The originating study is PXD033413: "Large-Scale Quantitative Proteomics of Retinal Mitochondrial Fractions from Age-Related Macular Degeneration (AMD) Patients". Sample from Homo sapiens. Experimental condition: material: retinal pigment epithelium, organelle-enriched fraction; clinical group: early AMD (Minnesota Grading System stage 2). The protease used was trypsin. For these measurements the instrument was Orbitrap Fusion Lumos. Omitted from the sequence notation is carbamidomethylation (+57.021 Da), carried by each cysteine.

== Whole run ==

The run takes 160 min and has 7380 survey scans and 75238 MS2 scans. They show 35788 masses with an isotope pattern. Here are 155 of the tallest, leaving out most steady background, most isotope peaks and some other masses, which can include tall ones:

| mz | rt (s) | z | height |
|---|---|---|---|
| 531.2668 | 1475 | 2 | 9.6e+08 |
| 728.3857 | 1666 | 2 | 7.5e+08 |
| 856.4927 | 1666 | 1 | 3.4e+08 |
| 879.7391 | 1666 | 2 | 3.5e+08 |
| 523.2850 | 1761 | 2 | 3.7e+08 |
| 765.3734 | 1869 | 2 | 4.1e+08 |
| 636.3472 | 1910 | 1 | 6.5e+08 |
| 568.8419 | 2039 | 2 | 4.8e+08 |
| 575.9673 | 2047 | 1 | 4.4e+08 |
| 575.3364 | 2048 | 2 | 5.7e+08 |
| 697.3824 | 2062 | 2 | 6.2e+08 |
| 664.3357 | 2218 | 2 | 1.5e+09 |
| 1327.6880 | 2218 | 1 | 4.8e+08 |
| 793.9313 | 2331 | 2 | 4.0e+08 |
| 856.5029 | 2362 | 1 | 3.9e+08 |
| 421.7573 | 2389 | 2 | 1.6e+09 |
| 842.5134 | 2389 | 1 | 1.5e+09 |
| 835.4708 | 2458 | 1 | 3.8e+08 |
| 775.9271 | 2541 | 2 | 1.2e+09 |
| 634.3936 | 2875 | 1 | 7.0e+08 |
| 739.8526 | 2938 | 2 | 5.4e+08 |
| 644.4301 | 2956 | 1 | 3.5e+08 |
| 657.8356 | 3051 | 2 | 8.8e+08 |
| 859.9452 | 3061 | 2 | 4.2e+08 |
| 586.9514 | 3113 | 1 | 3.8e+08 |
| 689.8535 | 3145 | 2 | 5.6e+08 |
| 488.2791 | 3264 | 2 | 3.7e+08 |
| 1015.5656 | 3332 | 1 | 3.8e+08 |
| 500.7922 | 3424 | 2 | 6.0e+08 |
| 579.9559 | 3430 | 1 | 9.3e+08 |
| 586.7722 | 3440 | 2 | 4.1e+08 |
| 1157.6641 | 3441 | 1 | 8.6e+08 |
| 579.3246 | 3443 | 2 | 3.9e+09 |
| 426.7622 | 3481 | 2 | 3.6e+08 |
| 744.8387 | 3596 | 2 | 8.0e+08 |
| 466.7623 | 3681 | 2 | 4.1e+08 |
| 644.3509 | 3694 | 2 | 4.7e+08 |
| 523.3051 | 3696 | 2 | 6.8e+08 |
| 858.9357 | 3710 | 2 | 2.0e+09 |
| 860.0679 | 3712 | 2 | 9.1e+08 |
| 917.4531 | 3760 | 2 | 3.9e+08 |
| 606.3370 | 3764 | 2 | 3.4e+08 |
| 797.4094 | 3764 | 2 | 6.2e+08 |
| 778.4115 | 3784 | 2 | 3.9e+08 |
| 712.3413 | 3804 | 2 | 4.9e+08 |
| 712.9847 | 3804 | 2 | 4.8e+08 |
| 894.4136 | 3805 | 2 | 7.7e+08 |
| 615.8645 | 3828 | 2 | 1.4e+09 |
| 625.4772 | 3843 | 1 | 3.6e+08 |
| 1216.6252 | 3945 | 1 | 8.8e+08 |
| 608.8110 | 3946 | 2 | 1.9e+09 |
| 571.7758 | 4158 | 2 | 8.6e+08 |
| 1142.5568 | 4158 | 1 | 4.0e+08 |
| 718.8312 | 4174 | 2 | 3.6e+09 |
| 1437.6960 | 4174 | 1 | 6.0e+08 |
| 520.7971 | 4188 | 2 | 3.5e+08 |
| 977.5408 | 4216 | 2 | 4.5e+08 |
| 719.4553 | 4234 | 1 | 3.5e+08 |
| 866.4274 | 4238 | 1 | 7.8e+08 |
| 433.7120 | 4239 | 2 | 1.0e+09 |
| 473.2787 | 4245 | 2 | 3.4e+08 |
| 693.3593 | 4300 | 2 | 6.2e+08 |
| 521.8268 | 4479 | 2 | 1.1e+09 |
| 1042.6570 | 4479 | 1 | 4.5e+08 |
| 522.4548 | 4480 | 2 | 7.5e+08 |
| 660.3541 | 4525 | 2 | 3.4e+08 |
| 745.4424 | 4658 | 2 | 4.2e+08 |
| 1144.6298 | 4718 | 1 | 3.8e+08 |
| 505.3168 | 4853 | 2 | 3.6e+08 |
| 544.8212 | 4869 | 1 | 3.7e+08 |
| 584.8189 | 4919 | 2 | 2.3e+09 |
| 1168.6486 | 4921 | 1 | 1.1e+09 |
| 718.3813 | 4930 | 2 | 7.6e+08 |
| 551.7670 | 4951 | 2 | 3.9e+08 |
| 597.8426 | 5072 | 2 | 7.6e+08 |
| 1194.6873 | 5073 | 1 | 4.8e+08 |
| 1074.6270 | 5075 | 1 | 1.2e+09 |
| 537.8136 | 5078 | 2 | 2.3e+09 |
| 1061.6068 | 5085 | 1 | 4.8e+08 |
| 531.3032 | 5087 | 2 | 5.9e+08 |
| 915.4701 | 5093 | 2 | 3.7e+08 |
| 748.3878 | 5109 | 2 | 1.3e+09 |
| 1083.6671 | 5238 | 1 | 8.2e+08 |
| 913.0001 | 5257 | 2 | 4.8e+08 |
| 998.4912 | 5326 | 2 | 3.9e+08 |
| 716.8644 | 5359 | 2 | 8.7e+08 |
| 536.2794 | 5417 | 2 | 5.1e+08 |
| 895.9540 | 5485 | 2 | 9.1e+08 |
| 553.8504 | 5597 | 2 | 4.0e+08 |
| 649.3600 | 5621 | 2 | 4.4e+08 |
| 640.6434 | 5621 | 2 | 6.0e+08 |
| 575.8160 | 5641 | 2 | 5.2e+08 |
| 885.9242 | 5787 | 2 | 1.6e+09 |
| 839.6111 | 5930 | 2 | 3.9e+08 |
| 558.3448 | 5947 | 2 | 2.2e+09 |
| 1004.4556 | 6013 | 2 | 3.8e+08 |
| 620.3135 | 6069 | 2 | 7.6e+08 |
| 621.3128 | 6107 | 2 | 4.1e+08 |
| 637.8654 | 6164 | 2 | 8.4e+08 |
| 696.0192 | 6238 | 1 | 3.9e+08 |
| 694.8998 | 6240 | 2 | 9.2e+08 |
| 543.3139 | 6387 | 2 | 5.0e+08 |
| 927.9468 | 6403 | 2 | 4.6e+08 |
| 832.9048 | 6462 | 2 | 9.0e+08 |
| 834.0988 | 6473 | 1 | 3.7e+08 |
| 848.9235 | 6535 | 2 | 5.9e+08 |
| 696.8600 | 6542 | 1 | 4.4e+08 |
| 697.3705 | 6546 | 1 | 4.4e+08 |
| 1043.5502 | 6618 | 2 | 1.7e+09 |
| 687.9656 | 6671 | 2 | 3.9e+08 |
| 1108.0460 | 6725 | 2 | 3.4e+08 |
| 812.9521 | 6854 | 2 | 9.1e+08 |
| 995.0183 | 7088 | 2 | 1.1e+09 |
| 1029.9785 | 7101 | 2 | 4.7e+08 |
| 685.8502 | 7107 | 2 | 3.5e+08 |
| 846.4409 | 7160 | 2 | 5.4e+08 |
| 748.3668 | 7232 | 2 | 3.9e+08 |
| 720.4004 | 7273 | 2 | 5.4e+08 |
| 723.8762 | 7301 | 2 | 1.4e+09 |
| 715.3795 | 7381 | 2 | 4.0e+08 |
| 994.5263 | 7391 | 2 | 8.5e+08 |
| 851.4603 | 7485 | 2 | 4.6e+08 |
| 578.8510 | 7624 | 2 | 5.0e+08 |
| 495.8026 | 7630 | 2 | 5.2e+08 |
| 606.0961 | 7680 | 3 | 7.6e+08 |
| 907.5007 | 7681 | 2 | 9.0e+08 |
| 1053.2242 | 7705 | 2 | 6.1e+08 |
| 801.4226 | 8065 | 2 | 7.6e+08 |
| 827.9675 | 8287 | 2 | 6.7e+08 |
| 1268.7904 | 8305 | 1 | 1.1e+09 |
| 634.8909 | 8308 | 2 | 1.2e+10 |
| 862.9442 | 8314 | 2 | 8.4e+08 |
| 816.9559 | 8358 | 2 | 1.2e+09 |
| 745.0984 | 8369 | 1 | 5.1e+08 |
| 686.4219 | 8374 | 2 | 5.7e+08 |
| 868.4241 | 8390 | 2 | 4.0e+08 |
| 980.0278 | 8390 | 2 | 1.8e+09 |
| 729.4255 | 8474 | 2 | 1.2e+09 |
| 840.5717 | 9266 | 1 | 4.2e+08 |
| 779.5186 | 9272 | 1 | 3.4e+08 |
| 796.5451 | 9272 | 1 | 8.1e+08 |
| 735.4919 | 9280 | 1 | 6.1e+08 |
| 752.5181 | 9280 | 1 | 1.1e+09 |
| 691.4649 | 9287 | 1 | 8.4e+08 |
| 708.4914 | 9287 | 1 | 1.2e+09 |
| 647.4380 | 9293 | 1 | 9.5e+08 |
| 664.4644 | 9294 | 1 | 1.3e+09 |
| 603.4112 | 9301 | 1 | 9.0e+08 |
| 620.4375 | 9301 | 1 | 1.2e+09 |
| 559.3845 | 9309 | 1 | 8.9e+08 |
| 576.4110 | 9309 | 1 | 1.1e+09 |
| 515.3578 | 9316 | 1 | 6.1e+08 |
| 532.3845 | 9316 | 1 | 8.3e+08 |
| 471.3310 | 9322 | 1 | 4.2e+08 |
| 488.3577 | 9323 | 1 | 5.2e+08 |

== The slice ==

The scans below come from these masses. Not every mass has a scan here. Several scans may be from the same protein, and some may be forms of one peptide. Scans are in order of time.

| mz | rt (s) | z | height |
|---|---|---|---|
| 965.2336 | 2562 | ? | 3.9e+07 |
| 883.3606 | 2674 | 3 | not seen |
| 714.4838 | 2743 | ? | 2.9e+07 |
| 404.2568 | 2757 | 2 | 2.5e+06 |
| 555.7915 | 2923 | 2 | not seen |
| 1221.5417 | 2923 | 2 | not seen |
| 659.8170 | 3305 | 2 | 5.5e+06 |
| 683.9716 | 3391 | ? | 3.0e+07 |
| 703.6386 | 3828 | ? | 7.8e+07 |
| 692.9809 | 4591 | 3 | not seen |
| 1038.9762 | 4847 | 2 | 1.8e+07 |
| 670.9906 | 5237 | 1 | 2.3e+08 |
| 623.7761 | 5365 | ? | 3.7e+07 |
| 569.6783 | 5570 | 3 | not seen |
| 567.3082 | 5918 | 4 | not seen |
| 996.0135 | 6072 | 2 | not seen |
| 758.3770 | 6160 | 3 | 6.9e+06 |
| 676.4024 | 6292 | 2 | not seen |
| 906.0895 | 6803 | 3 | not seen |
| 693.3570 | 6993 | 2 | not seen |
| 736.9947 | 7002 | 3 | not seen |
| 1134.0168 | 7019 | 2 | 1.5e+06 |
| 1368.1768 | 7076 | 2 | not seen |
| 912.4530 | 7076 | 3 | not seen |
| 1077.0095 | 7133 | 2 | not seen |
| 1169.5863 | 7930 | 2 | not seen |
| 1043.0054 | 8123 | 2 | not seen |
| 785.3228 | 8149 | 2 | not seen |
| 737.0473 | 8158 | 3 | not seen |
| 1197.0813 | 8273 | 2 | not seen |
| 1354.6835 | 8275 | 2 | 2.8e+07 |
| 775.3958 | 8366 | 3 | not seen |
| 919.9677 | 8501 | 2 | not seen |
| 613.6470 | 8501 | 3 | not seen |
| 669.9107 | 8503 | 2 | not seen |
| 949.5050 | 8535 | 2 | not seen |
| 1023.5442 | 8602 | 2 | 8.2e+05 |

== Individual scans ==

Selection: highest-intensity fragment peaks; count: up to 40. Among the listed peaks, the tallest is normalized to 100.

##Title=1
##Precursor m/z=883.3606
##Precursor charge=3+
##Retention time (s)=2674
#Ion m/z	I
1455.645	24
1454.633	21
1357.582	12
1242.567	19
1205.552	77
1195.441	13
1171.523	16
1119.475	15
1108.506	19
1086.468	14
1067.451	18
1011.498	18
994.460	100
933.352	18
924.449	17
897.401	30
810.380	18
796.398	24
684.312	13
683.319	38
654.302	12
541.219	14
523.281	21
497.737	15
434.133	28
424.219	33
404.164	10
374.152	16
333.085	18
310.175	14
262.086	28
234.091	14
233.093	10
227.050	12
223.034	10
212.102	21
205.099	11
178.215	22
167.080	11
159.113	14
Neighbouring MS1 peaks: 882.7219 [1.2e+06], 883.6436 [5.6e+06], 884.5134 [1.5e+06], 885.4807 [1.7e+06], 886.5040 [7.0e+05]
Peptide call: TCGDIDECKDPDACSQICVNYK [secure, 99%]
Protein: Low-density lipoprotein receptor-related protein 8 (LRP8, Q14114)
Peak identities:
* 994.460 = y8-NH3
* 683.319 = y5
* 424.219 = y3
* 262.086 = b2
* 434.133 = b4
* 796.398 = y6
* 1455.645 = y12 13C
* 523.281 = y4
* 1454.633 = y12
* 1242.567 = y10
* 333.085 = internal-CGD
* 1011.498 = y8
* 924.449 = y7
* 1171.523 = y9
* 497.737 = y8-NH3(2+)
* 234.091 = a2
* 310.175 = y2
* 1357.582 = y11

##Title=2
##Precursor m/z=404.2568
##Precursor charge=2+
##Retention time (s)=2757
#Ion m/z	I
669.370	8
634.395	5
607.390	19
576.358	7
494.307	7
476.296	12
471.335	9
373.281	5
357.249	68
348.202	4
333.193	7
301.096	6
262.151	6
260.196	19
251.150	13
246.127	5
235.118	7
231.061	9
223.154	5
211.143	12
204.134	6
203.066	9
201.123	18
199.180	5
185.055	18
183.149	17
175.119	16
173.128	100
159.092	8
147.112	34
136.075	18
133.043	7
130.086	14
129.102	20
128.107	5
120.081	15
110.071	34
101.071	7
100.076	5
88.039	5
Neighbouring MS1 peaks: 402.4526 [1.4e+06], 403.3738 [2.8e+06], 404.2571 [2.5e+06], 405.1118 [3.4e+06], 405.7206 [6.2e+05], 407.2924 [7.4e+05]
Peptide call: SLLPHLK [probable, 90%]
Protein: Receptor-transporting protein 4 (RTP4, Q96DX8)
Peak identities:
* 173.128 = a2
* 110.071 = imm H
* 147.112 = y1
* 129.102 = y1-H2O
* 607.390 = y5
* 260.196 = y2
* 201.123 = b2
* 183.149 = internal-LP-CO
* 130.086 = y1-NH3
* 251.150 = internal-HL
* 211.143 = internal-LP
* 476.296 = y4-H2O
* 494.307 = y4
* 235.118 = internal-PH
* 223.154 = internal-HL-CO
* 348.202 = internal-LPH

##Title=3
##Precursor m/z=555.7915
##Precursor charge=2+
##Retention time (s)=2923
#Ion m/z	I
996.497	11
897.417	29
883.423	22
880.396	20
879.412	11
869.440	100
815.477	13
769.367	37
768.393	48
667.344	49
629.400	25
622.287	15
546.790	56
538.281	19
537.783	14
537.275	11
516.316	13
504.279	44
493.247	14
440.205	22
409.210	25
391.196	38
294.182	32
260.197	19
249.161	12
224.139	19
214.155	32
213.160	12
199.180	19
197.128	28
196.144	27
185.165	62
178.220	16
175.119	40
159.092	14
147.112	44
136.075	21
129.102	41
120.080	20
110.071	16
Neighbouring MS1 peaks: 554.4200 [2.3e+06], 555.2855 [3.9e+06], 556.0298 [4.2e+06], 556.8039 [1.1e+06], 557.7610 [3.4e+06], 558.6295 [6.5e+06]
Peptide call: QLTTYLTDR [secure, 99%]
Protein: Utrophin (UTRN, P46939)
Peak identities:
* 869.440 = y7
* 546.790 = parent-H2O(2+)
* 667.344 = y5
* 768.393 = y6
* 504.279 = y4
* 175.119 = y1
* 391.196 = y3
* 214.155 = a2
* 136.075 = imm Y
* 224.139 = b2-H2O

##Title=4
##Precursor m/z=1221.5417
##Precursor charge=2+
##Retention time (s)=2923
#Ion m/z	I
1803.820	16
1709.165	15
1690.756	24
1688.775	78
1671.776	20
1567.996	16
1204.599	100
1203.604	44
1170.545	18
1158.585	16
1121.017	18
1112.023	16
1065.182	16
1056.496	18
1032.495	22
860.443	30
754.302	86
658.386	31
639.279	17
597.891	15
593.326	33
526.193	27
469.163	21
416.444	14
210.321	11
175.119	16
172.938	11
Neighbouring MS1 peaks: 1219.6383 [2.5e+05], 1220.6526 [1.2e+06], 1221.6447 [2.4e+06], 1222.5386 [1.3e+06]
Peptide call: SDEHGIDPTGTYHGDSDLQLER [probable, 90%]
Protein: Tubulin beta-4B chain (TUBB4B, P68371) (or a close relative)
Peak identities:
* 754.302 = b7
* 1688.775 = y15
* 658.386 = y5
* 860.443 = y7
* 526.193 = b5
* 1032.495 = y9
* 469.163 = b4
* 1671.776 = y15-NH3
* 639.279 = b6
* 175.119 = y1
* 1803.820 = y16
* 1112.023 = y20-NH3(2+)

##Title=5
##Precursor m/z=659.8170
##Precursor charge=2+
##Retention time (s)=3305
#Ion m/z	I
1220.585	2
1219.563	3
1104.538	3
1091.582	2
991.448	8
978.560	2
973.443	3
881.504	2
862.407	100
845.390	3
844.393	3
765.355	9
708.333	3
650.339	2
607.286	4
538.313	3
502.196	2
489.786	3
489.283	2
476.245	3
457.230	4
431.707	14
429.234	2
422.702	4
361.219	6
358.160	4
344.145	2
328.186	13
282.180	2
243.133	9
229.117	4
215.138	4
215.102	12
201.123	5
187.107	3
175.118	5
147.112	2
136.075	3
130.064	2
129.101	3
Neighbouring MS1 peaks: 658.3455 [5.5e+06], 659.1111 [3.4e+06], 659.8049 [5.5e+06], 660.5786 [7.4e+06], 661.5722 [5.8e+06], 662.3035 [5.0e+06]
Peptide call: VDLEPGTMDSVR [secure, 99%]
Protein: Tubulin beta-4B chain (TUBB4B, P68371) (or a close relative)
Peak identities:
* 862.407 = y8
* 431.707 = y8(2+)
* 328.186 = b3
* 215.102 = b2
* 765.355 = y7
* 243.133 = internal-LE
* 991.448 = y9
* 361.219 = y3
* 201.123 = internal-DL-CO
* 175.118 = y1
* 457.230 = b4
* 358.160 = internal-DLE
* 215.138 = internal-LE-CO
* 607.286 = y5
* 229.117 = internal-DL
* 422.702 = y8-H2O(2+)
* 1104.538 = y10
* 973.443 = y9-H2O
* 1219.563 = y11
* 476.245 = y4
* 708.333 = y6
* 187.107 = a2
* 844.393 = y8-H2O
* 429.234 = a4
* 502.196 = internal-PGTMD

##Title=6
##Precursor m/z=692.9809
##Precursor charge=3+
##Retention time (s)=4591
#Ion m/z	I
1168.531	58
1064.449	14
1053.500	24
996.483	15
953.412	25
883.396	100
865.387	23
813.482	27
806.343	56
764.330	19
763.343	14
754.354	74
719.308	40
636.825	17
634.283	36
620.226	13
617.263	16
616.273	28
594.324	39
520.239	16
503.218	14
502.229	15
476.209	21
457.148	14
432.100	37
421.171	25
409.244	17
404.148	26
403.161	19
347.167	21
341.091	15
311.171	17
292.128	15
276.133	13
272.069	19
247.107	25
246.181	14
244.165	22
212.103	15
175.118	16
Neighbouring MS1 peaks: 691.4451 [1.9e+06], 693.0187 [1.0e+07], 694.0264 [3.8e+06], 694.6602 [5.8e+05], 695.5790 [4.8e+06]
Peptide call: QYEVNFQDGIDCGGAYIK [probable, 90%]
Protein: Calmegin (CLGN, O14967)
Peak identities:
* 883.396 = y8
* 1168.531 = y11
* 634.283 = b5
* 616.273 = b5-H2O
* 404.148 = b3-NH3
* 421.171 = b3
* 1053.500 = y10
* 865.387 = y8-H2O
* 403.161 = b3-H2O
* 764.330 = b6-NH3
* 520.239 = b4
* 502.229 = b4-H2O
* 292.128 = b2
* 996.483 = y9
* 503.218 = b4-NH3
* 763.343 = b6-H2O
* 276.133 = internal-FQ

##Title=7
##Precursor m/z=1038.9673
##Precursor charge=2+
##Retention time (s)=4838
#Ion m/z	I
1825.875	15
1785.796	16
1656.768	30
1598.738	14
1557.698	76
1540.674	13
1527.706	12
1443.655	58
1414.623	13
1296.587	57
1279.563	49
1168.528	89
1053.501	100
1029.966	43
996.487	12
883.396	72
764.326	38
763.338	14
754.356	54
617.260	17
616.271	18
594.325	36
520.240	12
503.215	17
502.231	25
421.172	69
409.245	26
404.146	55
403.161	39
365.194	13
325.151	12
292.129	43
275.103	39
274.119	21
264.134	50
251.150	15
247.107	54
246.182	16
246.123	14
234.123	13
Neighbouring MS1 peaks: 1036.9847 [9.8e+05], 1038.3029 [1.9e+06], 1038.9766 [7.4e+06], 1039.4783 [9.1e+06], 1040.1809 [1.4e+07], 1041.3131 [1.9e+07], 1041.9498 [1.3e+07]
Peptide call: no peptide assigned

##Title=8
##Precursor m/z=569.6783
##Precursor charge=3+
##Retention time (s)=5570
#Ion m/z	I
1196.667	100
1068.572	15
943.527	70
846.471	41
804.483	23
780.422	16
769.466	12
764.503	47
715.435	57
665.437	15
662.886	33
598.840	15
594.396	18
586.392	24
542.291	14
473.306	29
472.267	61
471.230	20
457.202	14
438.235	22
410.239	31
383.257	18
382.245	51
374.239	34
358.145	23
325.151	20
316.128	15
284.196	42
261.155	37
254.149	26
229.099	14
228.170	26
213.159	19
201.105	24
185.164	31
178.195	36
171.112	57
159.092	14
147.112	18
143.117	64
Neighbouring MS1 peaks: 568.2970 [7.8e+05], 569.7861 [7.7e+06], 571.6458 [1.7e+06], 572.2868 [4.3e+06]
Peptide call: VAIVKPGVPMEIVLNK [secure, 99%]
Protein: Hypoxia up-regulated protein 1 (HYOU1, Q9Y4L1)
Peak identities:
* 1196.667 = y11
* 943.527 = y8
* 143.117 = a2
* 472.267 = y8(2+)
* 715.435 = y6
* 171.112 = b2
* 382.245 = internal-VKPG
* 764.503 = b8
* 284.196 = b3
* 846.471 = y7
* 261.155 = y2
* 374.239 = y3
* 662.886 = y12(2+)
* 185.164 = internal-IV-CO
* 473.306 = y4
* 254.149 = internal-PGV
* 228.170 = internal-VK
* 586.392 = y5
* 201.105 = internal-PM-CO
* 358.145 = internal-PME
* 804.483 = y15(2+)
* 471.230 = internal-PMEI
* 213.159 = internal-IV
* 147.112 = y1
* 665.437 = b7
* 598.840 = y11(2+)
* 229.099 = internal-PM

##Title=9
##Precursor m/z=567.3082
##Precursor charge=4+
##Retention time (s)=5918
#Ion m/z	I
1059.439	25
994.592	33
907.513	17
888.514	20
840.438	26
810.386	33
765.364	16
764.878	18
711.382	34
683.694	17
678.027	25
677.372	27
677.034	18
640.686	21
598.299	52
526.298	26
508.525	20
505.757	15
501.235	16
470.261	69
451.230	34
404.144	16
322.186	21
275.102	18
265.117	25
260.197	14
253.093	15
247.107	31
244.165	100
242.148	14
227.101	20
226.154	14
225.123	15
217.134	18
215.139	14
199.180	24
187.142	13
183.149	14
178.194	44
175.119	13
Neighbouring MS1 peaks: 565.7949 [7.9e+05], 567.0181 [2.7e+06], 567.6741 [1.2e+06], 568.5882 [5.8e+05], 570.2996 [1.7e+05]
Peptide call: none found

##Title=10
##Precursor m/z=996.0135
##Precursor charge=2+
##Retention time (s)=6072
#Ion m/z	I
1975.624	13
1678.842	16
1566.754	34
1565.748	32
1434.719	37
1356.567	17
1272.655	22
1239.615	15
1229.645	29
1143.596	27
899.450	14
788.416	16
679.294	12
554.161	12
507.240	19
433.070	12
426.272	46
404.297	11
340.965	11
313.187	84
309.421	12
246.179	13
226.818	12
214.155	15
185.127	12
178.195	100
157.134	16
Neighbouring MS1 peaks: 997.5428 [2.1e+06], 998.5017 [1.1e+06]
Peptide call: AIQIMYQNLQQDGLEKV [probable, 90%]
Protein: Carboxypeptidase Q (CPQ, Q9Y646)
Peak identities:
* 313.187 = b3
* 426.272 = b4
* 1434.719 = y12
* 1566.754 = y13 13C
* 1565.748 = y13
* 1143.596 = y10
* 157.134 = a2
* 788.416 = y7
* 1678.842 = y14
* 899.450 = y8-NH3
* 246.179 = y2
* 185.127 = b2

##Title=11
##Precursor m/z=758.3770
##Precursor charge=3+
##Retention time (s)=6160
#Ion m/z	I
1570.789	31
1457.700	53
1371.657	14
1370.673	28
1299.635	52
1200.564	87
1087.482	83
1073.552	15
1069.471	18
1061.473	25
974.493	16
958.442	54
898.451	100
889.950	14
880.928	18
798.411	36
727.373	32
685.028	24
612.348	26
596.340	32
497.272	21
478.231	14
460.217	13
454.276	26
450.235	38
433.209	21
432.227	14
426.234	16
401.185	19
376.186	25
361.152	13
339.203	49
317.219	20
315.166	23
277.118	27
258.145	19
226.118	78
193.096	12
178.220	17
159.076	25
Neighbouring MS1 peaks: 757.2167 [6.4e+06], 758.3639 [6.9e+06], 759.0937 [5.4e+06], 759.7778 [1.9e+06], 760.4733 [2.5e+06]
Peptide call: TGVGYPQLSAVIECADSAHGLK [secure, 99%]
Protein: GMP reductase 1 (GMPR, P36959)
Peak identities:
* 898.451 = y17(2+)
* 1200.564 = y11
* 1087.482 = y10
* 226.118 = internal-PQ
* 958.442 = y9
* 1457.700 = y14
* 1299.635 = y12
* 339.203 = internal-PQL
* 450.235 = a5
* 798.411 = y8
* 596.340 = internal-PQLSAV
* 727.373 = y7
* 1570.789 = y15
* 1370.673 = y13
* 612.348 = y6
* 454.276 = y4
* 159.076 = b2
* 315.166 = b4
* 497.272 = internal-PQLSA
* 317.219 = y3
* 258.145 = b3
* 1069.471 = y10-H2O
* 426.234 = internal-PQLS
* 974.493 = b10
* 1073.552 = b11
* 478.231 = b5
* 889.950 = y17-NH3(2+)
* 460.217 = b5-H2O

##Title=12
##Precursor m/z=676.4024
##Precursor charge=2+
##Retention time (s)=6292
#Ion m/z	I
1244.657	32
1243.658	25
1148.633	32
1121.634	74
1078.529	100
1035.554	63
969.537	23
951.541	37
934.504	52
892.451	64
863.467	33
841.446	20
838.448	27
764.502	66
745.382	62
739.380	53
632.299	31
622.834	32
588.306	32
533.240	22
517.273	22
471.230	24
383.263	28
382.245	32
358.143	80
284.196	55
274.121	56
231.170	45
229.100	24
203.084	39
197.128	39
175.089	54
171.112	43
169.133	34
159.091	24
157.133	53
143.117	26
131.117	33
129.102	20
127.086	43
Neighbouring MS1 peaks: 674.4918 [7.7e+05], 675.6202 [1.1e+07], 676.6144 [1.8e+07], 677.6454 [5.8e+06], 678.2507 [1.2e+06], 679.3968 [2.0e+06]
Against scan 8, this peptide measures about 355.22 Da lighter. Recurring here: scan 8's b2, b3 and b8. Moved by the same mass: that scan's y5 to 231.170 (y2 here), y8 to 588.306 (y5 here), y11 to 841.446 (y8 here).
Peptide call: VAIVKPGVPMEIV [secure, 99%]
Protein: Hypoxia up-regulated protein 1 (HYOU1, Q9Y4L1)
Peak identities:
* 358.143 = internal-PME
* 1121.634 = b11
* 764.502 = b8
* 284.196 = b3
* 231.170 = y2
* 171.112 = b2
* 382.245 = internal-VKPG
* 588.306 = y5
* 383.263 = b4
* 143.117 = a2
* 969.537 = y9
* 841.446 = y8

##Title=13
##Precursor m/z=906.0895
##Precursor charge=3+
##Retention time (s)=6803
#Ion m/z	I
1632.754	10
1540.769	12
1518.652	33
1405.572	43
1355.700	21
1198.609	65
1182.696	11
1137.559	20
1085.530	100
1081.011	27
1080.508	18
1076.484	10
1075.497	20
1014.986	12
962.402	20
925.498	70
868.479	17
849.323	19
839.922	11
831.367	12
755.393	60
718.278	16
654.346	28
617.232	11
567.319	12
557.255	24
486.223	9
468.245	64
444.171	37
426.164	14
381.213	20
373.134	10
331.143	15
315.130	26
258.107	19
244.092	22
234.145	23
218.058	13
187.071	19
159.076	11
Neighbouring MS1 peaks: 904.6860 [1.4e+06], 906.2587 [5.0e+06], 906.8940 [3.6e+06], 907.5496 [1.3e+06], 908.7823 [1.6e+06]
Peptide call: ADQELMTYSHDNIICGITSVSFSK [secure, 99%]
Protein: Guanine nucleotide-binding protein G(I)/G(S)/G(T) subunit beta-1 (GNB1, P62873)
Peak identities:
* 1085.530 = y10
* 925.498 = y9
* 1198.609 = y11
* 468.245 = y4
* 755.393 = y7
* 1405.572 = b12
* 444.171 = b4
* 1518.652 = b13
* 654.346 = y6
* 1081.011 = y19(2+) 13C
* 315.130 = b3
* 557.255 = b5
* 234.145 = y2
* 244.092 = internal-DQ
* 381.213 = y3
* 258.107 = internal-QE
* 187.071 = b2
* 1080.508 = y19(2+)
* 868.479 = y8
* 331.143 = internal-ICG
* 426.164 = b4-H2O
* 218.058 = internal-CG
* 1540.769 = y14
* 1014.986 = y18(2+)
* 567.319 = y5
* 159.076 = a2
* 373.134 = internal-DQE
* 486.223 = internal-DQEL

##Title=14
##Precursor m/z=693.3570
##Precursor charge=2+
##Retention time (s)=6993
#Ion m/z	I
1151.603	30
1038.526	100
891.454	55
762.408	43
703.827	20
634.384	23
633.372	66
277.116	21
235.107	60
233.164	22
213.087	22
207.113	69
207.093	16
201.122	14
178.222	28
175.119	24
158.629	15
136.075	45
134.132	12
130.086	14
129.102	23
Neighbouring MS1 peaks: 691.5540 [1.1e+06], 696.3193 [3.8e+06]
Peptide call: AYIFEEPFTIR [secure, 99%]
Protein: ATP-dependent 6-phosphofructokinase, muscle type (PFKM, P08237)
Peak identities:
* 1038.526 = y8
* 207.113 = a2
* 633.372 = y5
* 235.107 = b2
* 891.454 = y7
* 136.075 = imm Y
* 762.408 = y6
* 1151.603 = y9
* 175.119 = y1
* 277.116 = internal-FE

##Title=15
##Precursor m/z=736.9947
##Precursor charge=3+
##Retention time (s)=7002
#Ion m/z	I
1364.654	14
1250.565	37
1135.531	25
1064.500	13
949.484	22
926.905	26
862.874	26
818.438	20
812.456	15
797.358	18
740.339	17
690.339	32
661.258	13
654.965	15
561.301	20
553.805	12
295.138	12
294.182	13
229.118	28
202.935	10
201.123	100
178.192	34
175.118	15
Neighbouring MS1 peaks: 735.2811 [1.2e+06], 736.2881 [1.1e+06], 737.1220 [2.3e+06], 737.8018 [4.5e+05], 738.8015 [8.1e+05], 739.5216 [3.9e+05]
Peptide call: DLQGAMDDLDADMKEAESVR [secure, 99%]
Protein: Utrophin (UTRN, P46939)
Peak identities:
* 201.123 = a2
* 1250.565 = y11
* 690.339 = y6
* 229.118 = b2
* 862.874 = y15(2+)
* 926.905 = y17(2+)
* 1135.531 = y10
* 949.484 = y8
* 818.438 = y7
* 561.301 = y5
* 797.358 = y14(2+)
* 175.118 = y1
* 1064.500 = y9

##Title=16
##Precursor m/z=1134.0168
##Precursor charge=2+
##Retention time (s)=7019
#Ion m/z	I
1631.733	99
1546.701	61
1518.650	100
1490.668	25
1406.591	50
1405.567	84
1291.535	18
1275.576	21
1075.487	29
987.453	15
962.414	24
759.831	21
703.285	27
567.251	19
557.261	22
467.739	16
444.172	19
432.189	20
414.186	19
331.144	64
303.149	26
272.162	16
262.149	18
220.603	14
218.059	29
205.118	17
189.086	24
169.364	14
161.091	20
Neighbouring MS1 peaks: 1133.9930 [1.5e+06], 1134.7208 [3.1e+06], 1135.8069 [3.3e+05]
Against scan 13, this peptide measures about 449.23 Da lighter. Recurring here: scan 13's b4, b5, b12 and b13. Shifted by that mass: scan 13's y6 to 205.118 (y2 here).
Peptide call: ADQELMTYSHDNIICGITSV [probable, 90%]
Protein: Guanine nucleotide-binding protein G(I)/G(S)/G(T) subunit beta-1 (GNB1, P62873)
Peak identities:
* 1518.650 = b13
* 1631.733 = b14
* 1405.567 = b12
* 331.144 = internal-ICG
* 1075.487 = b19(2+)
* 218.059 = internal-CG
* 703.285 = b12(2+)
* 189.086 = internal-TS
* 557.261 = b5
* 759.831 = b13(2+)
* 432.189 = internal-CGIT
* 161.091 = internal-TS-CO
* 444.172 = b4
* 1291.535 = b11
* 205.118 = y2
* 272.162 = internal-GIT

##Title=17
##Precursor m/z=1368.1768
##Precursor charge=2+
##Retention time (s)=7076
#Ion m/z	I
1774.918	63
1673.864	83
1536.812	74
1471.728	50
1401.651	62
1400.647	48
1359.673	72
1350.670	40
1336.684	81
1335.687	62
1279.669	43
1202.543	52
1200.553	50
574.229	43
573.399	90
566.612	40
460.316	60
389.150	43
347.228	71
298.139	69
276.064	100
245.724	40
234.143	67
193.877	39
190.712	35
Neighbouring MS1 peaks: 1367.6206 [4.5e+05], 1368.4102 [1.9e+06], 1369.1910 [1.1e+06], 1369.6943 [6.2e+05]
Peptide call: DCLQGFQLTHSLGGGTGSGMGTLLISK [uncertain, 45%] / DCLQGFQLTHSLGGGTGSGMGTLLLSK [uncertain, 45%]
Protein: Tubulin beta-4B chain (TUBB4B, P68371) (or a close relative)
Peak identities (top candidate):
* 276.064 = b2
* 573.399 = y5
* 1336.684 = y15 13C
* 1359.673 = parent-NH3(2+)
* 347.228 = y3
* 234.143 = y2
* 1401.651 = b12 13C
* 1335.687 = y15
* 460.316 = y4
* 1200.553 = b10
* 1400.647 = b12
* 574.229 = b5
* 389.150 = b3

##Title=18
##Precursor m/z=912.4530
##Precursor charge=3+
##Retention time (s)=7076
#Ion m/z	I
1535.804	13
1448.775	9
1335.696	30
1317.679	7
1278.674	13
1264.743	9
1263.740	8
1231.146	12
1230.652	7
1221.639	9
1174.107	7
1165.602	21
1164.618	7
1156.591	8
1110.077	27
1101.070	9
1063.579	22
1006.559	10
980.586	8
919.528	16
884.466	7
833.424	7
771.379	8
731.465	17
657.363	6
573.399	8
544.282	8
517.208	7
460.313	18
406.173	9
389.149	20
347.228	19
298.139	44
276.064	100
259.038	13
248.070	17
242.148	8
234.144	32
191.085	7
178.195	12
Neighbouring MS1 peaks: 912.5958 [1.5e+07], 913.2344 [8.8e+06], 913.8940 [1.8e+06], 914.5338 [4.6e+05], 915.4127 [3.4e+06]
Peptide call: DCLQGFQLTHSLGGGTGSGMGTLLISK [uncertain, 50%] / DCLQGFQLTHSLGGGTGSGMGTLLLSK [uncertain, 50%]
Protein: Tubulin beta-4B chain (TUBB4B, P68371) (or a close relative)
Peak identities (top candidate):
* 276.064 = b2
* 234.144 = y2
* 1335.696 = y15
* 1110.077 = y23(2+)
* 1063.579 = y11
* 1165.602 = y24-NH3(2+)
* 389.149 = b3
* 347.228 = y3
* 460.313 = y4
* 731.465 = y7
* 248.070 = a2
* 919.528 = y9
* 1278.674 = y14
* 1535.804 = y17
* 1231.146 = y25(2+) 13C
* 1006.559 = y10
* 1221.639 = y13
* 1101.070 = y23-H2O(2+)
* 1448.775 = y16
* 573.399 = y5
* 242.148 = internal-LQ
* 1164.618 = y12
* 1174.107 = y24(2+)
* 517.208 = b4
* 1317.679 = y15-H2O
* 1230.652 = y25(2+)

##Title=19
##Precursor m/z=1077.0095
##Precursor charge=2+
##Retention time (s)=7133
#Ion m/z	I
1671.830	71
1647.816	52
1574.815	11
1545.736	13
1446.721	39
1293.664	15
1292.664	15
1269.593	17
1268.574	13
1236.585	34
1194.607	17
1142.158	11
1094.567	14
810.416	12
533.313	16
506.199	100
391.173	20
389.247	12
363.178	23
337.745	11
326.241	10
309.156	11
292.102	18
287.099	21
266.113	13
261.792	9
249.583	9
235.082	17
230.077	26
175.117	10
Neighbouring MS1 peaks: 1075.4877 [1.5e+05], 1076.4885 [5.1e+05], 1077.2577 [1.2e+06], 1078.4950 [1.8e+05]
Peptide call: HN[Ammonia-loss]GVDPEEVVEQYGIDTIR [uncertain, 40%]
Protein: Leucine--tRNA ligase, mitochondrial (LARS2, Q15031), if the peptide is right
Peak identities:
* 506.199 = b5
* 1647.816 = y14
* 363.178 = a4
* 391.173 = b4
* 292.102 = b3
* 235.082 = b2
* 1293.664 = y11 13C
* 1292.664 = y11
* 1094.567 = y9
* 389.247 = y3
* 175.117 = y1

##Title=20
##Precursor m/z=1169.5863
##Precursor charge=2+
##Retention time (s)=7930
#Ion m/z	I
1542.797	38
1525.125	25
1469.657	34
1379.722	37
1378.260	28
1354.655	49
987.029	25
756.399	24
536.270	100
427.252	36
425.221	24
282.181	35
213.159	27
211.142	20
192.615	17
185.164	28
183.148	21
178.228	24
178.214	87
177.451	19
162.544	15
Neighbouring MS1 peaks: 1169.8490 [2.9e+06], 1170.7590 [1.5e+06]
Peptide call: LVVDLTDIDPDVAYSSVPYEK [probable, 90%]
Protein: Leukotriene A-4 hydrolase (LTA4H, P09960)
Peak identities:
* 536.270 = y4
* 1354.655 = y12
* 427.252 = b4
* 1469.657 = y13
* 185.164 = a2
* 213.159 = b2
* 756.399 = b7

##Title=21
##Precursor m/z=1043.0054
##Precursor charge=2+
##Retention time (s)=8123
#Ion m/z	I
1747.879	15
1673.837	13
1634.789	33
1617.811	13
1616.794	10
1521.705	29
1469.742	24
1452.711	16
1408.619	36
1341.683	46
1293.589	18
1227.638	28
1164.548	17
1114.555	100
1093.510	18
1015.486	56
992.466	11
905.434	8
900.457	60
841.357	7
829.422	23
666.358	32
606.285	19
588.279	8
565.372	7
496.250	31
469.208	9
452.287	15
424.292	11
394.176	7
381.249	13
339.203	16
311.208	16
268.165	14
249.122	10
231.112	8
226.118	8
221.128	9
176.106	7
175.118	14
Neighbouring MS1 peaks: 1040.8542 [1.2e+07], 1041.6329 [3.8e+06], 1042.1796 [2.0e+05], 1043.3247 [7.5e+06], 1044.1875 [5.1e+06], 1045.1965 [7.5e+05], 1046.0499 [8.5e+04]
Peptide call: FTYGFQNIVDAYGIGTYR [secure, 99%]
Protein: V-type proton ATPase 116 kDa subunit a 1 (ATP6V0A1, Q93050)
Peak identities:
* 1114.555 = y10
* 900.457 = y8
* 1015.486 = y9
* 1341.683 = y12
* 666.358 = y6
* 496.250 = y4
* 1227.638 = y11
* 1469.742 = y13
* 829.422 = y7
* 1452.711 = y13-NH3
* 175.118 = y1
* 1673.837 = y15
* 249.122 = b2
* 221.128 = a2
* 469.208 = b4
* 231.112 = b2-H2O
* 841.357 = b7-NH3
* 394.176 = b3-H2O
Another precursor seems to contribute: APGIILLDEATSALDTSNER, 2+, precursor 1043.54. Ions: b3 226.118, b4 339.203, b5 452.287, b6 565.372, y5 606.285, y8 905.434, y9 992.466, y10 1093.510, y11 1164.548, y12 1293.589, y13 1408.619, y14 1521.705, y15 1634.789, y16 1747.879

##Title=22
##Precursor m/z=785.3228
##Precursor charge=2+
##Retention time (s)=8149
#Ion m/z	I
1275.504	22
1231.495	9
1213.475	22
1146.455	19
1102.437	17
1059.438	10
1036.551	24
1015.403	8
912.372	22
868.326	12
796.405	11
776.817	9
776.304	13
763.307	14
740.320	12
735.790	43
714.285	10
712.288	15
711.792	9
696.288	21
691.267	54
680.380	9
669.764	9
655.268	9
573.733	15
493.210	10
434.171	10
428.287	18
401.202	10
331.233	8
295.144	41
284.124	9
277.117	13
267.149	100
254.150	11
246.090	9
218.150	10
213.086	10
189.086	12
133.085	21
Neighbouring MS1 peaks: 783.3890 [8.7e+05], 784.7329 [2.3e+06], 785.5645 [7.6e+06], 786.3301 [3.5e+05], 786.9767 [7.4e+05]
Peptide call: DLQGAM[Oxidation]DDLDADM[Oxidation]K [uncertain, 60%]
Protein: Utrophin (UTRN, P46939), if the peptide is right
Peak identities:
* 1213.475 = y11
* 776.304 = parent-H2O(2+)
* 277.117 = y2-NH3
* 776.817 = parent-NH3(2+)
Another precursor seems to contribute: TSMNVNEIFMAIAK, 2+, precursor 784.89. Ions: b2 189.086, y2 218.150, y3 331.233, b4 434.171, y6 680.380, y9 1036.551

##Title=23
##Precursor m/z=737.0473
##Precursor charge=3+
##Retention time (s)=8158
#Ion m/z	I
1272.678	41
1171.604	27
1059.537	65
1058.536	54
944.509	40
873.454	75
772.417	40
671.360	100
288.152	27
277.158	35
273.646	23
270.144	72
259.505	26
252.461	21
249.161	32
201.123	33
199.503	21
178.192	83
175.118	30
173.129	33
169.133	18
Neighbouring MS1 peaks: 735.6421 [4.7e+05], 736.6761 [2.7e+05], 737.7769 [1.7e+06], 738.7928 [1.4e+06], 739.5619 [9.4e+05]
Peptide call: SSLYLLMETLNATTPHYVR [secure, 99%]
Protein: Unconventional myosin-Vc (MYO5C, Q9NQX4)
Peak identities:
* 671.360 = y5
* 873.454 = y7
* 270.144 = b3-H2O
* 1059.537 = y9 13C
* 1058.536 = y9
* 1272.678 = y11
* 772.417 = y6
* 944.509 = y8
* 201.123 = internal-SL
* 173.129 = internal-SL-CO
* 175.118 = y1
* 288.152 = b3
* 1171.604 = y10

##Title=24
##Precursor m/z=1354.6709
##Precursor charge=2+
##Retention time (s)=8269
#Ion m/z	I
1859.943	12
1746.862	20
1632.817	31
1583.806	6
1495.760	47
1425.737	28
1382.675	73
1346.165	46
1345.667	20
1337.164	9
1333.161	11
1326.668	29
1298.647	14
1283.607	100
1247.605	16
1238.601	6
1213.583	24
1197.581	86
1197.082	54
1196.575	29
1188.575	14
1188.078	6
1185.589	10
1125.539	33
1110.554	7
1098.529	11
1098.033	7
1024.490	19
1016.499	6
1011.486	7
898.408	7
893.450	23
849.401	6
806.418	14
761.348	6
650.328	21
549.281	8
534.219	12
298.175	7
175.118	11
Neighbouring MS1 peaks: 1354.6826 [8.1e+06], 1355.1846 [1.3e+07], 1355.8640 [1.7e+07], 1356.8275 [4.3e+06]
Peptide call: LTTPTYGDLNHLVSATMSGVTTCLR [secure, 99%]
Protein: Tubulin beta-4B chain (TUBB4B, P68371) (or a close relative)
Peak identities:
* 1283.607 = y12
* 1197.581 = y22(2+) 13C
* 1382.675 = y13
* 1197.082 = y22(2+)
* 1495.760 = y14
* 1346.165 = parent-NH3(2+)
* 1125.539 = y10
* 1632.817 = y15
* 1196.575 = y11
* 1326.668 = b12
* 1425.737 = b13
* 1213.583 = b11
* 893.450 = y8
* 650.328 = y5
* 1746.862 = y16
* 1345.667 = parent-H2O(2+)
* 1024.490 = y9
* 1247.605 = y23(2+)
* 1188.575 = y22-NH3(2+)
* 806.418 = y7
* 1859.943 = y17
* 534.219 = internal-PTYGD
* 1098.529 = y20(2+) 13C
* 175.118 = y1
* 1185.589 = a11
* 549.281 = y4
* 298.175 = b3-H2O
* 1098.033 = y20(2+)
* 1583.806 = b15
* 1188.078 = y22-H2O(2+)
* 849.401 = b8
* 1016.499 = y19(2+)
* 1238.601 = y23-H2O(2+)

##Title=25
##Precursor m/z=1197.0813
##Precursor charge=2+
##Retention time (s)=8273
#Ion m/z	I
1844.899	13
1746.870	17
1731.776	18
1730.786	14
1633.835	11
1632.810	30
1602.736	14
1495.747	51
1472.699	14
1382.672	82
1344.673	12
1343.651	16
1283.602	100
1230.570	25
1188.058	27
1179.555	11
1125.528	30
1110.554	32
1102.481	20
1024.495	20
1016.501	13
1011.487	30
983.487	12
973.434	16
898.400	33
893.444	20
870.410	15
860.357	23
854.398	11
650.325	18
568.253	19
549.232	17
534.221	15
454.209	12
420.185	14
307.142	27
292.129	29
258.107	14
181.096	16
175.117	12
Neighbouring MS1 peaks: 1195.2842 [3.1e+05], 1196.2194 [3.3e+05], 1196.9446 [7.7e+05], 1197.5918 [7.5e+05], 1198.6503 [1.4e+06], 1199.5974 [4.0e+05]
Relative to scan 24, this peptide measures about 315.18 Da lighter. Recurring here: that scan's y9, y10, y12, y13, y14, y15, y16 and y19(2+). Shifted by that mass: scan 24's b8 to 534.221 (b5 here), b11 to 898.400 (b8 here), b12 to 1011.487 (b9 here), b13 to 1110.554 (b10 here).
Peptide call: PTYGDLNHLVSATMSGVTTCLR [secure, 99%]
Protein: Tubulin beta-4B chain (TUBB4B, P68371) (or a close relative)
Peak identities:
* 1283.602 = y12
* 1382.672 = y13
* 1495.747 = y14
* 898.400 = b8
* 1110.554 = b10
* 1011.487 = b9
* 1632.810 = y15
* 1125.528 = y10
* 1188.058 = parent-H2O(2+)
* 1024.495 = y9
* 893.444 = y8
* 650.325 = y5
* 1746.870 = y16
* 181.096 = b2-H2O
* 870.410 = a8
* 534.221 = b5
* 1844.899 = b18
* 1016.501 = y19(2+)
* 983.487 = a9
* 175.117 = y1
* 1179.555 = y11-NH3

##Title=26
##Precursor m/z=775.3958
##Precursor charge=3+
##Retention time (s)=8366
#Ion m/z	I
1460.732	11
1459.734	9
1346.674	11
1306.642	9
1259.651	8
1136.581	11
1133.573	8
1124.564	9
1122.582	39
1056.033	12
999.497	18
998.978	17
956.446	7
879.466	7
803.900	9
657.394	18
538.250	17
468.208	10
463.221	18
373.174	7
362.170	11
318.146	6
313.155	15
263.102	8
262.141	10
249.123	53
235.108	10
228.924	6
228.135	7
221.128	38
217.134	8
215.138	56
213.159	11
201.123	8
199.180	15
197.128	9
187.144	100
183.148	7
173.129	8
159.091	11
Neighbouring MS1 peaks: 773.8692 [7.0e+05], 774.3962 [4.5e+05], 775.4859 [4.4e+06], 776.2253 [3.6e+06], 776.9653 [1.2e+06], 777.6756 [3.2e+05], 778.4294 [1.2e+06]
Peptide call: TLISSTDFLSHPFGIAVFEDK [probable, 90%]
Protein: Low-density lipoprotein receptor-related protein 8 (LRP8, Q14114)
Peak identities:
* 187.144 = a2
* 215.138 = b2
* 1122.582 = y10
* 463.221 = internal-DFLS
* 538.250 = y4
* 998.978 = y18(2+)
* 1346.674 = y12
* 1460.732 = y13 13C
* 235.108 = internal-DF-CO
* 262.141 = y2
* 1459.734 = y13
* 197.128 = b2-H2O
* 173.129 = internal-IS-CO
* 1259.651 = y11
* 201.123 = internal-IS
* 263.102 = internal-DF
* 373.174 = y3-H2O

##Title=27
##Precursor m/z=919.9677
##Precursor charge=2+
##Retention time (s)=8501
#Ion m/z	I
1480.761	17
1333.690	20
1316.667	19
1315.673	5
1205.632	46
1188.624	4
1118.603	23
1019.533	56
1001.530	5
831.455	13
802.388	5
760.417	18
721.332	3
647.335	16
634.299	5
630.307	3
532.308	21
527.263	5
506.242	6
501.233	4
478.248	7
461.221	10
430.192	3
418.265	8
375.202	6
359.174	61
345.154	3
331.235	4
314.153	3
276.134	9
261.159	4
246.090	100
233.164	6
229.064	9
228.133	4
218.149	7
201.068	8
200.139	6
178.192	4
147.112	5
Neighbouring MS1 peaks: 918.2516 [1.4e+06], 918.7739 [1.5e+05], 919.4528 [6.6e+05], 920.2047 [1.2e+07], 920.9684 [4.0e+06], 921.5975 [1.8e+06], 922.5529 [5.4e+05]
Peptide call: MNLFQSVTSALDNSLAK [secure, 99%]
Protein: 2-oxoisovalerate dehydrogenase subunit beta, mitochondrial (BCKDHB, P21953)
Peak identities:
* 246.090 = b2
* 359.174 = b3
* 1019.533 = y10
* 1205.632 = y12
* 1118.603 = y11
* 532.308 = y5
* 1333.690 = y13
* 1316.667 = y13-NH3
* 760.417 = y7
* 1480.761 = y14
* 647.335 = y6
* 831.455 = y8
* 229.064 = b2-NH3
* 276.134 = internal-FQ
* 418.265 = y4
* 218.149 = y2
* 478.248 = a4
* 375.202 = internal-NLF
* 200.139 = y2-H2O
* 233.164 = internal-LF-CO
* 506.242 = b4
* 1001.530 = y10-H2O
* 802.388 = b7-H2O
* 147.112 = y1
* 1315.673 = y13-H2O
* 634.299 = b5
* 228.133 = internal-NL
* 261.159 = internal-LF
* 331.235 = y3
* 430.192 = internal-LDNS
* 630.307 = y6-NH3
* 721.332 = b6

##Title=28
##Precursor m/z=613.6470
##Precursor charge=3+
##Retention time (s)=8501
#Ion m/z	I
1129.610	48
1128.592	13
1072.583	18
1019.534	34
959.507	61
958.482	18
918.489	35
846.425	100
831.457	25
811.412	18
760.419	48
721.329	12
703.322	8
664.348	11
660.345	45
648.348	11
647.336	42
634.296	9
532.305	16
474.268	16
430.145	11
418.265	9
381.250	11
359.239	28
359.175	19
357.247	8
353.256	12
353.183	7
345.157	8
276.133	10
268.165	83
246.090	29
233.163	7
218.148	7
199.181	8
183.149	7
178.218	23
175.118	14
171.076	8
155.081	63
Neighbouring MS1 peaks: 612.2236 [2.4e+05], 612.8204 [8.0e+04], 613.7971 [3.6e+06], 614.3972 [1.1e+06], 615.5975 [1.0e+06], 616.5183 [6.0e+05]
The same neutral mass as scan 27, in a different charge state and at about the same time. Shared peaks include scan 27's b6, y2, y4, y5, y6, y7, y8 and y10.
Peptide call: MNLFQSVTSALDNSLAK [secure, 99%]
Protein: 2-oxoisovalerate dehydrogenase subunit beta, mitochondrial (BCKDHB, P21953)
Peak identities:
* 760.419 = y7
* 647.336 = y6
* 918.489 = y9
* 1019.534 = y10
* 246.090 = b2
* 831.457 = y8
* 359.175 = b3
* 532.305 = y5
* 721.329 = b6
* 634.296 = b5
* 418.265 = y4
* 703.322 = b6-H2O
* 218.148 = y2

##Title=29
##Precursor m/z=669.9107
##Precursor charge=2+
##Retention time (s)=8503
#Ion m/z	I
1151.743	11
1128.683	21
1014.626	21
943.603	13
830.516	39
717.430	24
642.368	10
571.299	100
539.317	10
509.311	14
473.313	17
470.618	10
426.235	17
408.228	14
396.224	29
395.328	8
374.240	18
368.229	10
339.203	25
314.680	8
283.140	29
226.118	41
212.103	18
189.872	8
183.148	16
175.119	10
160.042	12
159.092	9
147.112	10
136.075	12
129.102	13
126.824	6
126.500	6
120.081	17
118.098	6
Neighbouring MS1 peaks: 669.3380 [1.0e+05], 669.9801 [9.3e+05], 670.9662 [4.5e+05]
Peptide call: LPNALLMLVNLK [secure, 99%]
Protein: Protein ABHD13 (ABHD13, Q7L211)
Peak identities:
* 830.516 = y7
* 396.224 = b4
* 283.140 = internal-PNA
* 717.430 = y6
* 1014.626 = y9
* 1128.683 = y10
* 374.240 = y3
* 473.313 = y4
* 183.148 = a2
* 509.311 = b5
* 943.603 = y8
* 129.102 = y1-H2O
* 368.229 = a4
* 147.112 = y1

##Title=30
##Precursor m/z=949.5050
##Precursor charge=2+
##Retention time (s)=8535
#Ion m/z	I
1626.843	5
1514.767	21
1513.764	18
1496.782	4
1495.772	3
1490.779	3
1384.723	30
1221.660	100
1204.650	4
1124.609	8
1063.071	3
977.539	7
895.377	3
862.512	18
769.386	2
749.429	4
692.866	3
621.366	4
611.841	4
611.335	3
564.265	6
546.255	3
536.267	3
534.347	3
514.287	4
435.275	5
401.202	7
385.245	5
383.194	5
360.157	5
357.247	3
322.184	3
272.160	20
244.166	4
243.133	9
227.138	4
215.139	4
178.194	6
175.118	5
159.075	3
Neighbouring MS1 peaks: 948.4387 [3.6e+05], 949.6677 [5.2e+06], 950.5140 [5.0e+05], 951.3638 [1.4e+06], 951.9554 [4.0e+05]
Peptide call: TGIIEYPFDLQSVIFR [secure, 99%]
Protein: Guanine nucleotide-binding protein G(q) subunit alpha (GNAQ, P50148)
Peak identities:
* 1221.660 = y10
* 1384.723 = y11
* 1514.767 = y12 13C
* 272.160 = b3
* 862.512 = y7
* 1513.764 = y12
* 243.133 = internal-IE
* 1124.609 = y9
* 977.539 = y8
* 385.245 = b4
* 175.118 = y1
* 360.157 = internal-PFD
* 435.275 = y3
* 1626.843 = y13
* 514.287 = b5
* 749.429 = y6
* 621.366 = y5
* 244.166 = a3
* 215.139 = internal-IE-CO
* 1496.782 = y12-H2O 13C
* 611.841 = y10(2+) 13C
* 1204.650 = y10-NH3
* 357.247 = a4
* 1495.772 = y12-H2O
* 692.866 = y11(2+)
* 611.335 = y10(2+)
* 322.184 = y2
* 534.347 = y4
* 159.075 = b2

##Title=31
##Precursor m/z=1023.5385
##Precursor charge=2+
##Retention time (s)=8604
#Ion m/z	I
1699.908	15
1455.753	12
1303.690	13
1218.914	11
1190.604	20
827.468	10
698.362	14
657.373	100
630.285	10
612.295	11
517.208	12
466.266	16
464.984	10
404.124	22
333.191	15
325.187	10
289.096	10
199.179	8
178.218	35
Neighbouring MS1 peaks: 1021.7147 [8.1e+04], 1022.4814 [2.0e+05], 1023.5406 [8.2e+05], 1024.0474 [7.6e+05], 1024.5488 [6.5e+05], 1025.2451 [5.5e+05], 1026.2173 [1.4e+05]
Peptide call: LLCGADLLESFAVPNLWK [probable, 90%]
Protein: Nicotinamide/nicotinic acid mononucleotide adenylyltransferase 1 (NMNAT1, Q9HAN9)
Peak identities:
* 657.373 = y5
* 1190.604 = y10
* 333.191 = y2
* 1303.690 = y11
* 630.285 = b6
* 827.468 = y7
* 289.096 = internal-CGA
* 199.179 = a2

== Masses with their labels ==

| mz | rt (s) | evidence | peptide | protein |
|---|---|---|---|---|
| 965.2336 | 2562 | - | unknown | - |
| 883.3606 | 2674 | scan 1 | TCGDIDECKDPDACSQICVNYK | LRP8 |
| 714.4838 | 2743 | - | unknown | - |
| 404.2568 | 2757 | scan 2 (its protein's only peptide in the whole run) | SLLPHLK | RTP4 (rests on one peptide) |
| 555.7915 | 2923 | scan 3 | QLTTYLTDR | UTRN |
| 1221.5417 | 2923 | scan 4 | SDEHGIDPTGTYHGDSDLQLER | TUBB4B (or a close relative) |
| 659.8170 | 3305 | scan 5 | VDLEPGTMDSVR | TUBB4B (or a close relative) |
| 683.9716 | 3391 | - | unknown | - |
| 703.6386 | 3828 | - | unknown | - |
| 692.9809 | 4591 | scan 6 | QYEVNFQDGIDCGGAYIK | CLGN |
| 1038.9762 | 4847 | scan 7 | unknown | - |
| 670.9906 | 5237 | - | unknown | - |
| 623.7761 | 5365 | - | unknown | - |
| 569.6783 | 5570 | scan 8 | VAIVKPGVPMEIVLNK | HYOU1 |
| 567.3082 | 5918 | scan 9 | unknown | - |
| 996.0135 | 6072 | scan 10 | AIQIMYQNLQQDGLEKV | CPQ |
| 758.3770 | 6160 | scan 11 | TGVGYPQLSAVIECADSAHGLK | GMPR |
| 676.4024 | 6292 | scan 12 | VAIVKPGVPMEIV | HYOU1 |
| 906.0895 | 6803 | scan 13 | ADQELMTYSHDNIICGITSVSFSK | GNB1 |
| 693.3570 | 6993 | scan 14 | AYIFEEPFTIR | PFKM |
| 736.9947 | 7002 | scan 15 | DLQGAMDDLDADMKEAESVR | UTRN |
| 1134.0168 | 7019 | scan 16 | ADQELMTYSHDNIICGITSV | GNB1 |
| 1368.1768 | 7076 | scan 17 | DCLQGFQLTHSLGGGTGSGMGTLLISK (I or L uncertain) | TUBB4B (or a close relative) |
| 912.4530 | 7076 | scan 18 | DCLQGFQLTHSLGGGTGSGMGTLLISK (I or L uncertain) | TUBB4B (or a close relative) |
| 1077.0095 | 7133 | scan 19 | HN[Ammonia-loss]GVDPEEVVEQYGIDTIR (only a guess) | LARS2, if the peptide is right |
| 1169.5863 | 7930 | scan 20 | LVVDLTDIDPDVAYSSVPYEK | LTA4H |
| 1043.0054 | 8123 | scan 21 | FTYGFQNIVDAYGIGTYR | ATP6V0A1 |
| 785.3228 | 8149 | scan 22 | DLQGAM[Oxidation]DDLDADM[Oxidation]K (uncertain) | UTRN, if the peptide is right |
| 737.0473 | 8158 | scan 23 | SSLYLLMETLNATTPHYVR | MYO5C |
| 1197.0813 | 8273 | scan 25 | PTYGDLNHLVSATMSGVTTCLR | TUBB4B (or a close relative) |
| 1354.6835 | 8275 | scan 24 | LTTPTYGDLNHLVSATMSGVTTCLR | TUBB4B (or a close relative) |
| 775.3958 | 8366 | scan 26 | TLISSTDFLSHPFGIAVFEDK | LRP8 |
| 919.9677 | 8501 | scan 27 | MNLFQSVTSALDNSLAK | BCKDHB |
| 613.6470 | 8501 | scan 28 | MNLFQSVTSALDNSLAK | BCKDHB |
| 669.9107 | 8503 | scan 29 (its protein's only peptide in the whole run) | LPNALLMLVNLK | ABHD13 (rests on one peptide) |
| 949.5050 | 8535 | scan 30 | TGIIEYPFDLQSVIFR | GNAQ |
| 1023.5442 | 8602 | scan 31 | LLCGADLLESFAVPNLWK | NMNAT1 |

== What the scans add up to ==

- Scans 1 and 26: 2 peptides of Low-density lipoprotein receptor-related protein 8 (LRP8, Q14114). These scans cover residues 373-394 and 620-640 of its 963 residues.
- Scans 3 and 15: 2 peptides of Utrophin (UTRN, P46939). These scans cover residues 1359-1367 and 2695-2714 of its 3433 residues. Scan 22 may belong here too.
- Scans 4, 5, 17, 18, 24 and 25: 5 peptides of Tubulin beta-4B chain (TUBB4B, P68371). These scans cover residues 25-46, 66-77, 128-154 and 217-241 of its 445 residues. Each could also come from a close relative.
- Scans 8 and 12: 2 peptides of Hypoxia up-regulated protein 1 (HYOU1, Q9Y4L1). These scans cover residues 47-62 of its 999 residues.
- Scans 13 and 16: 2 peptides of Guanine nucleotide-binding protein G(I)/G(S)/G(T) subunit beta-1 (GNB1, P62873). These scans cover residues 257-280 of its 340 residues.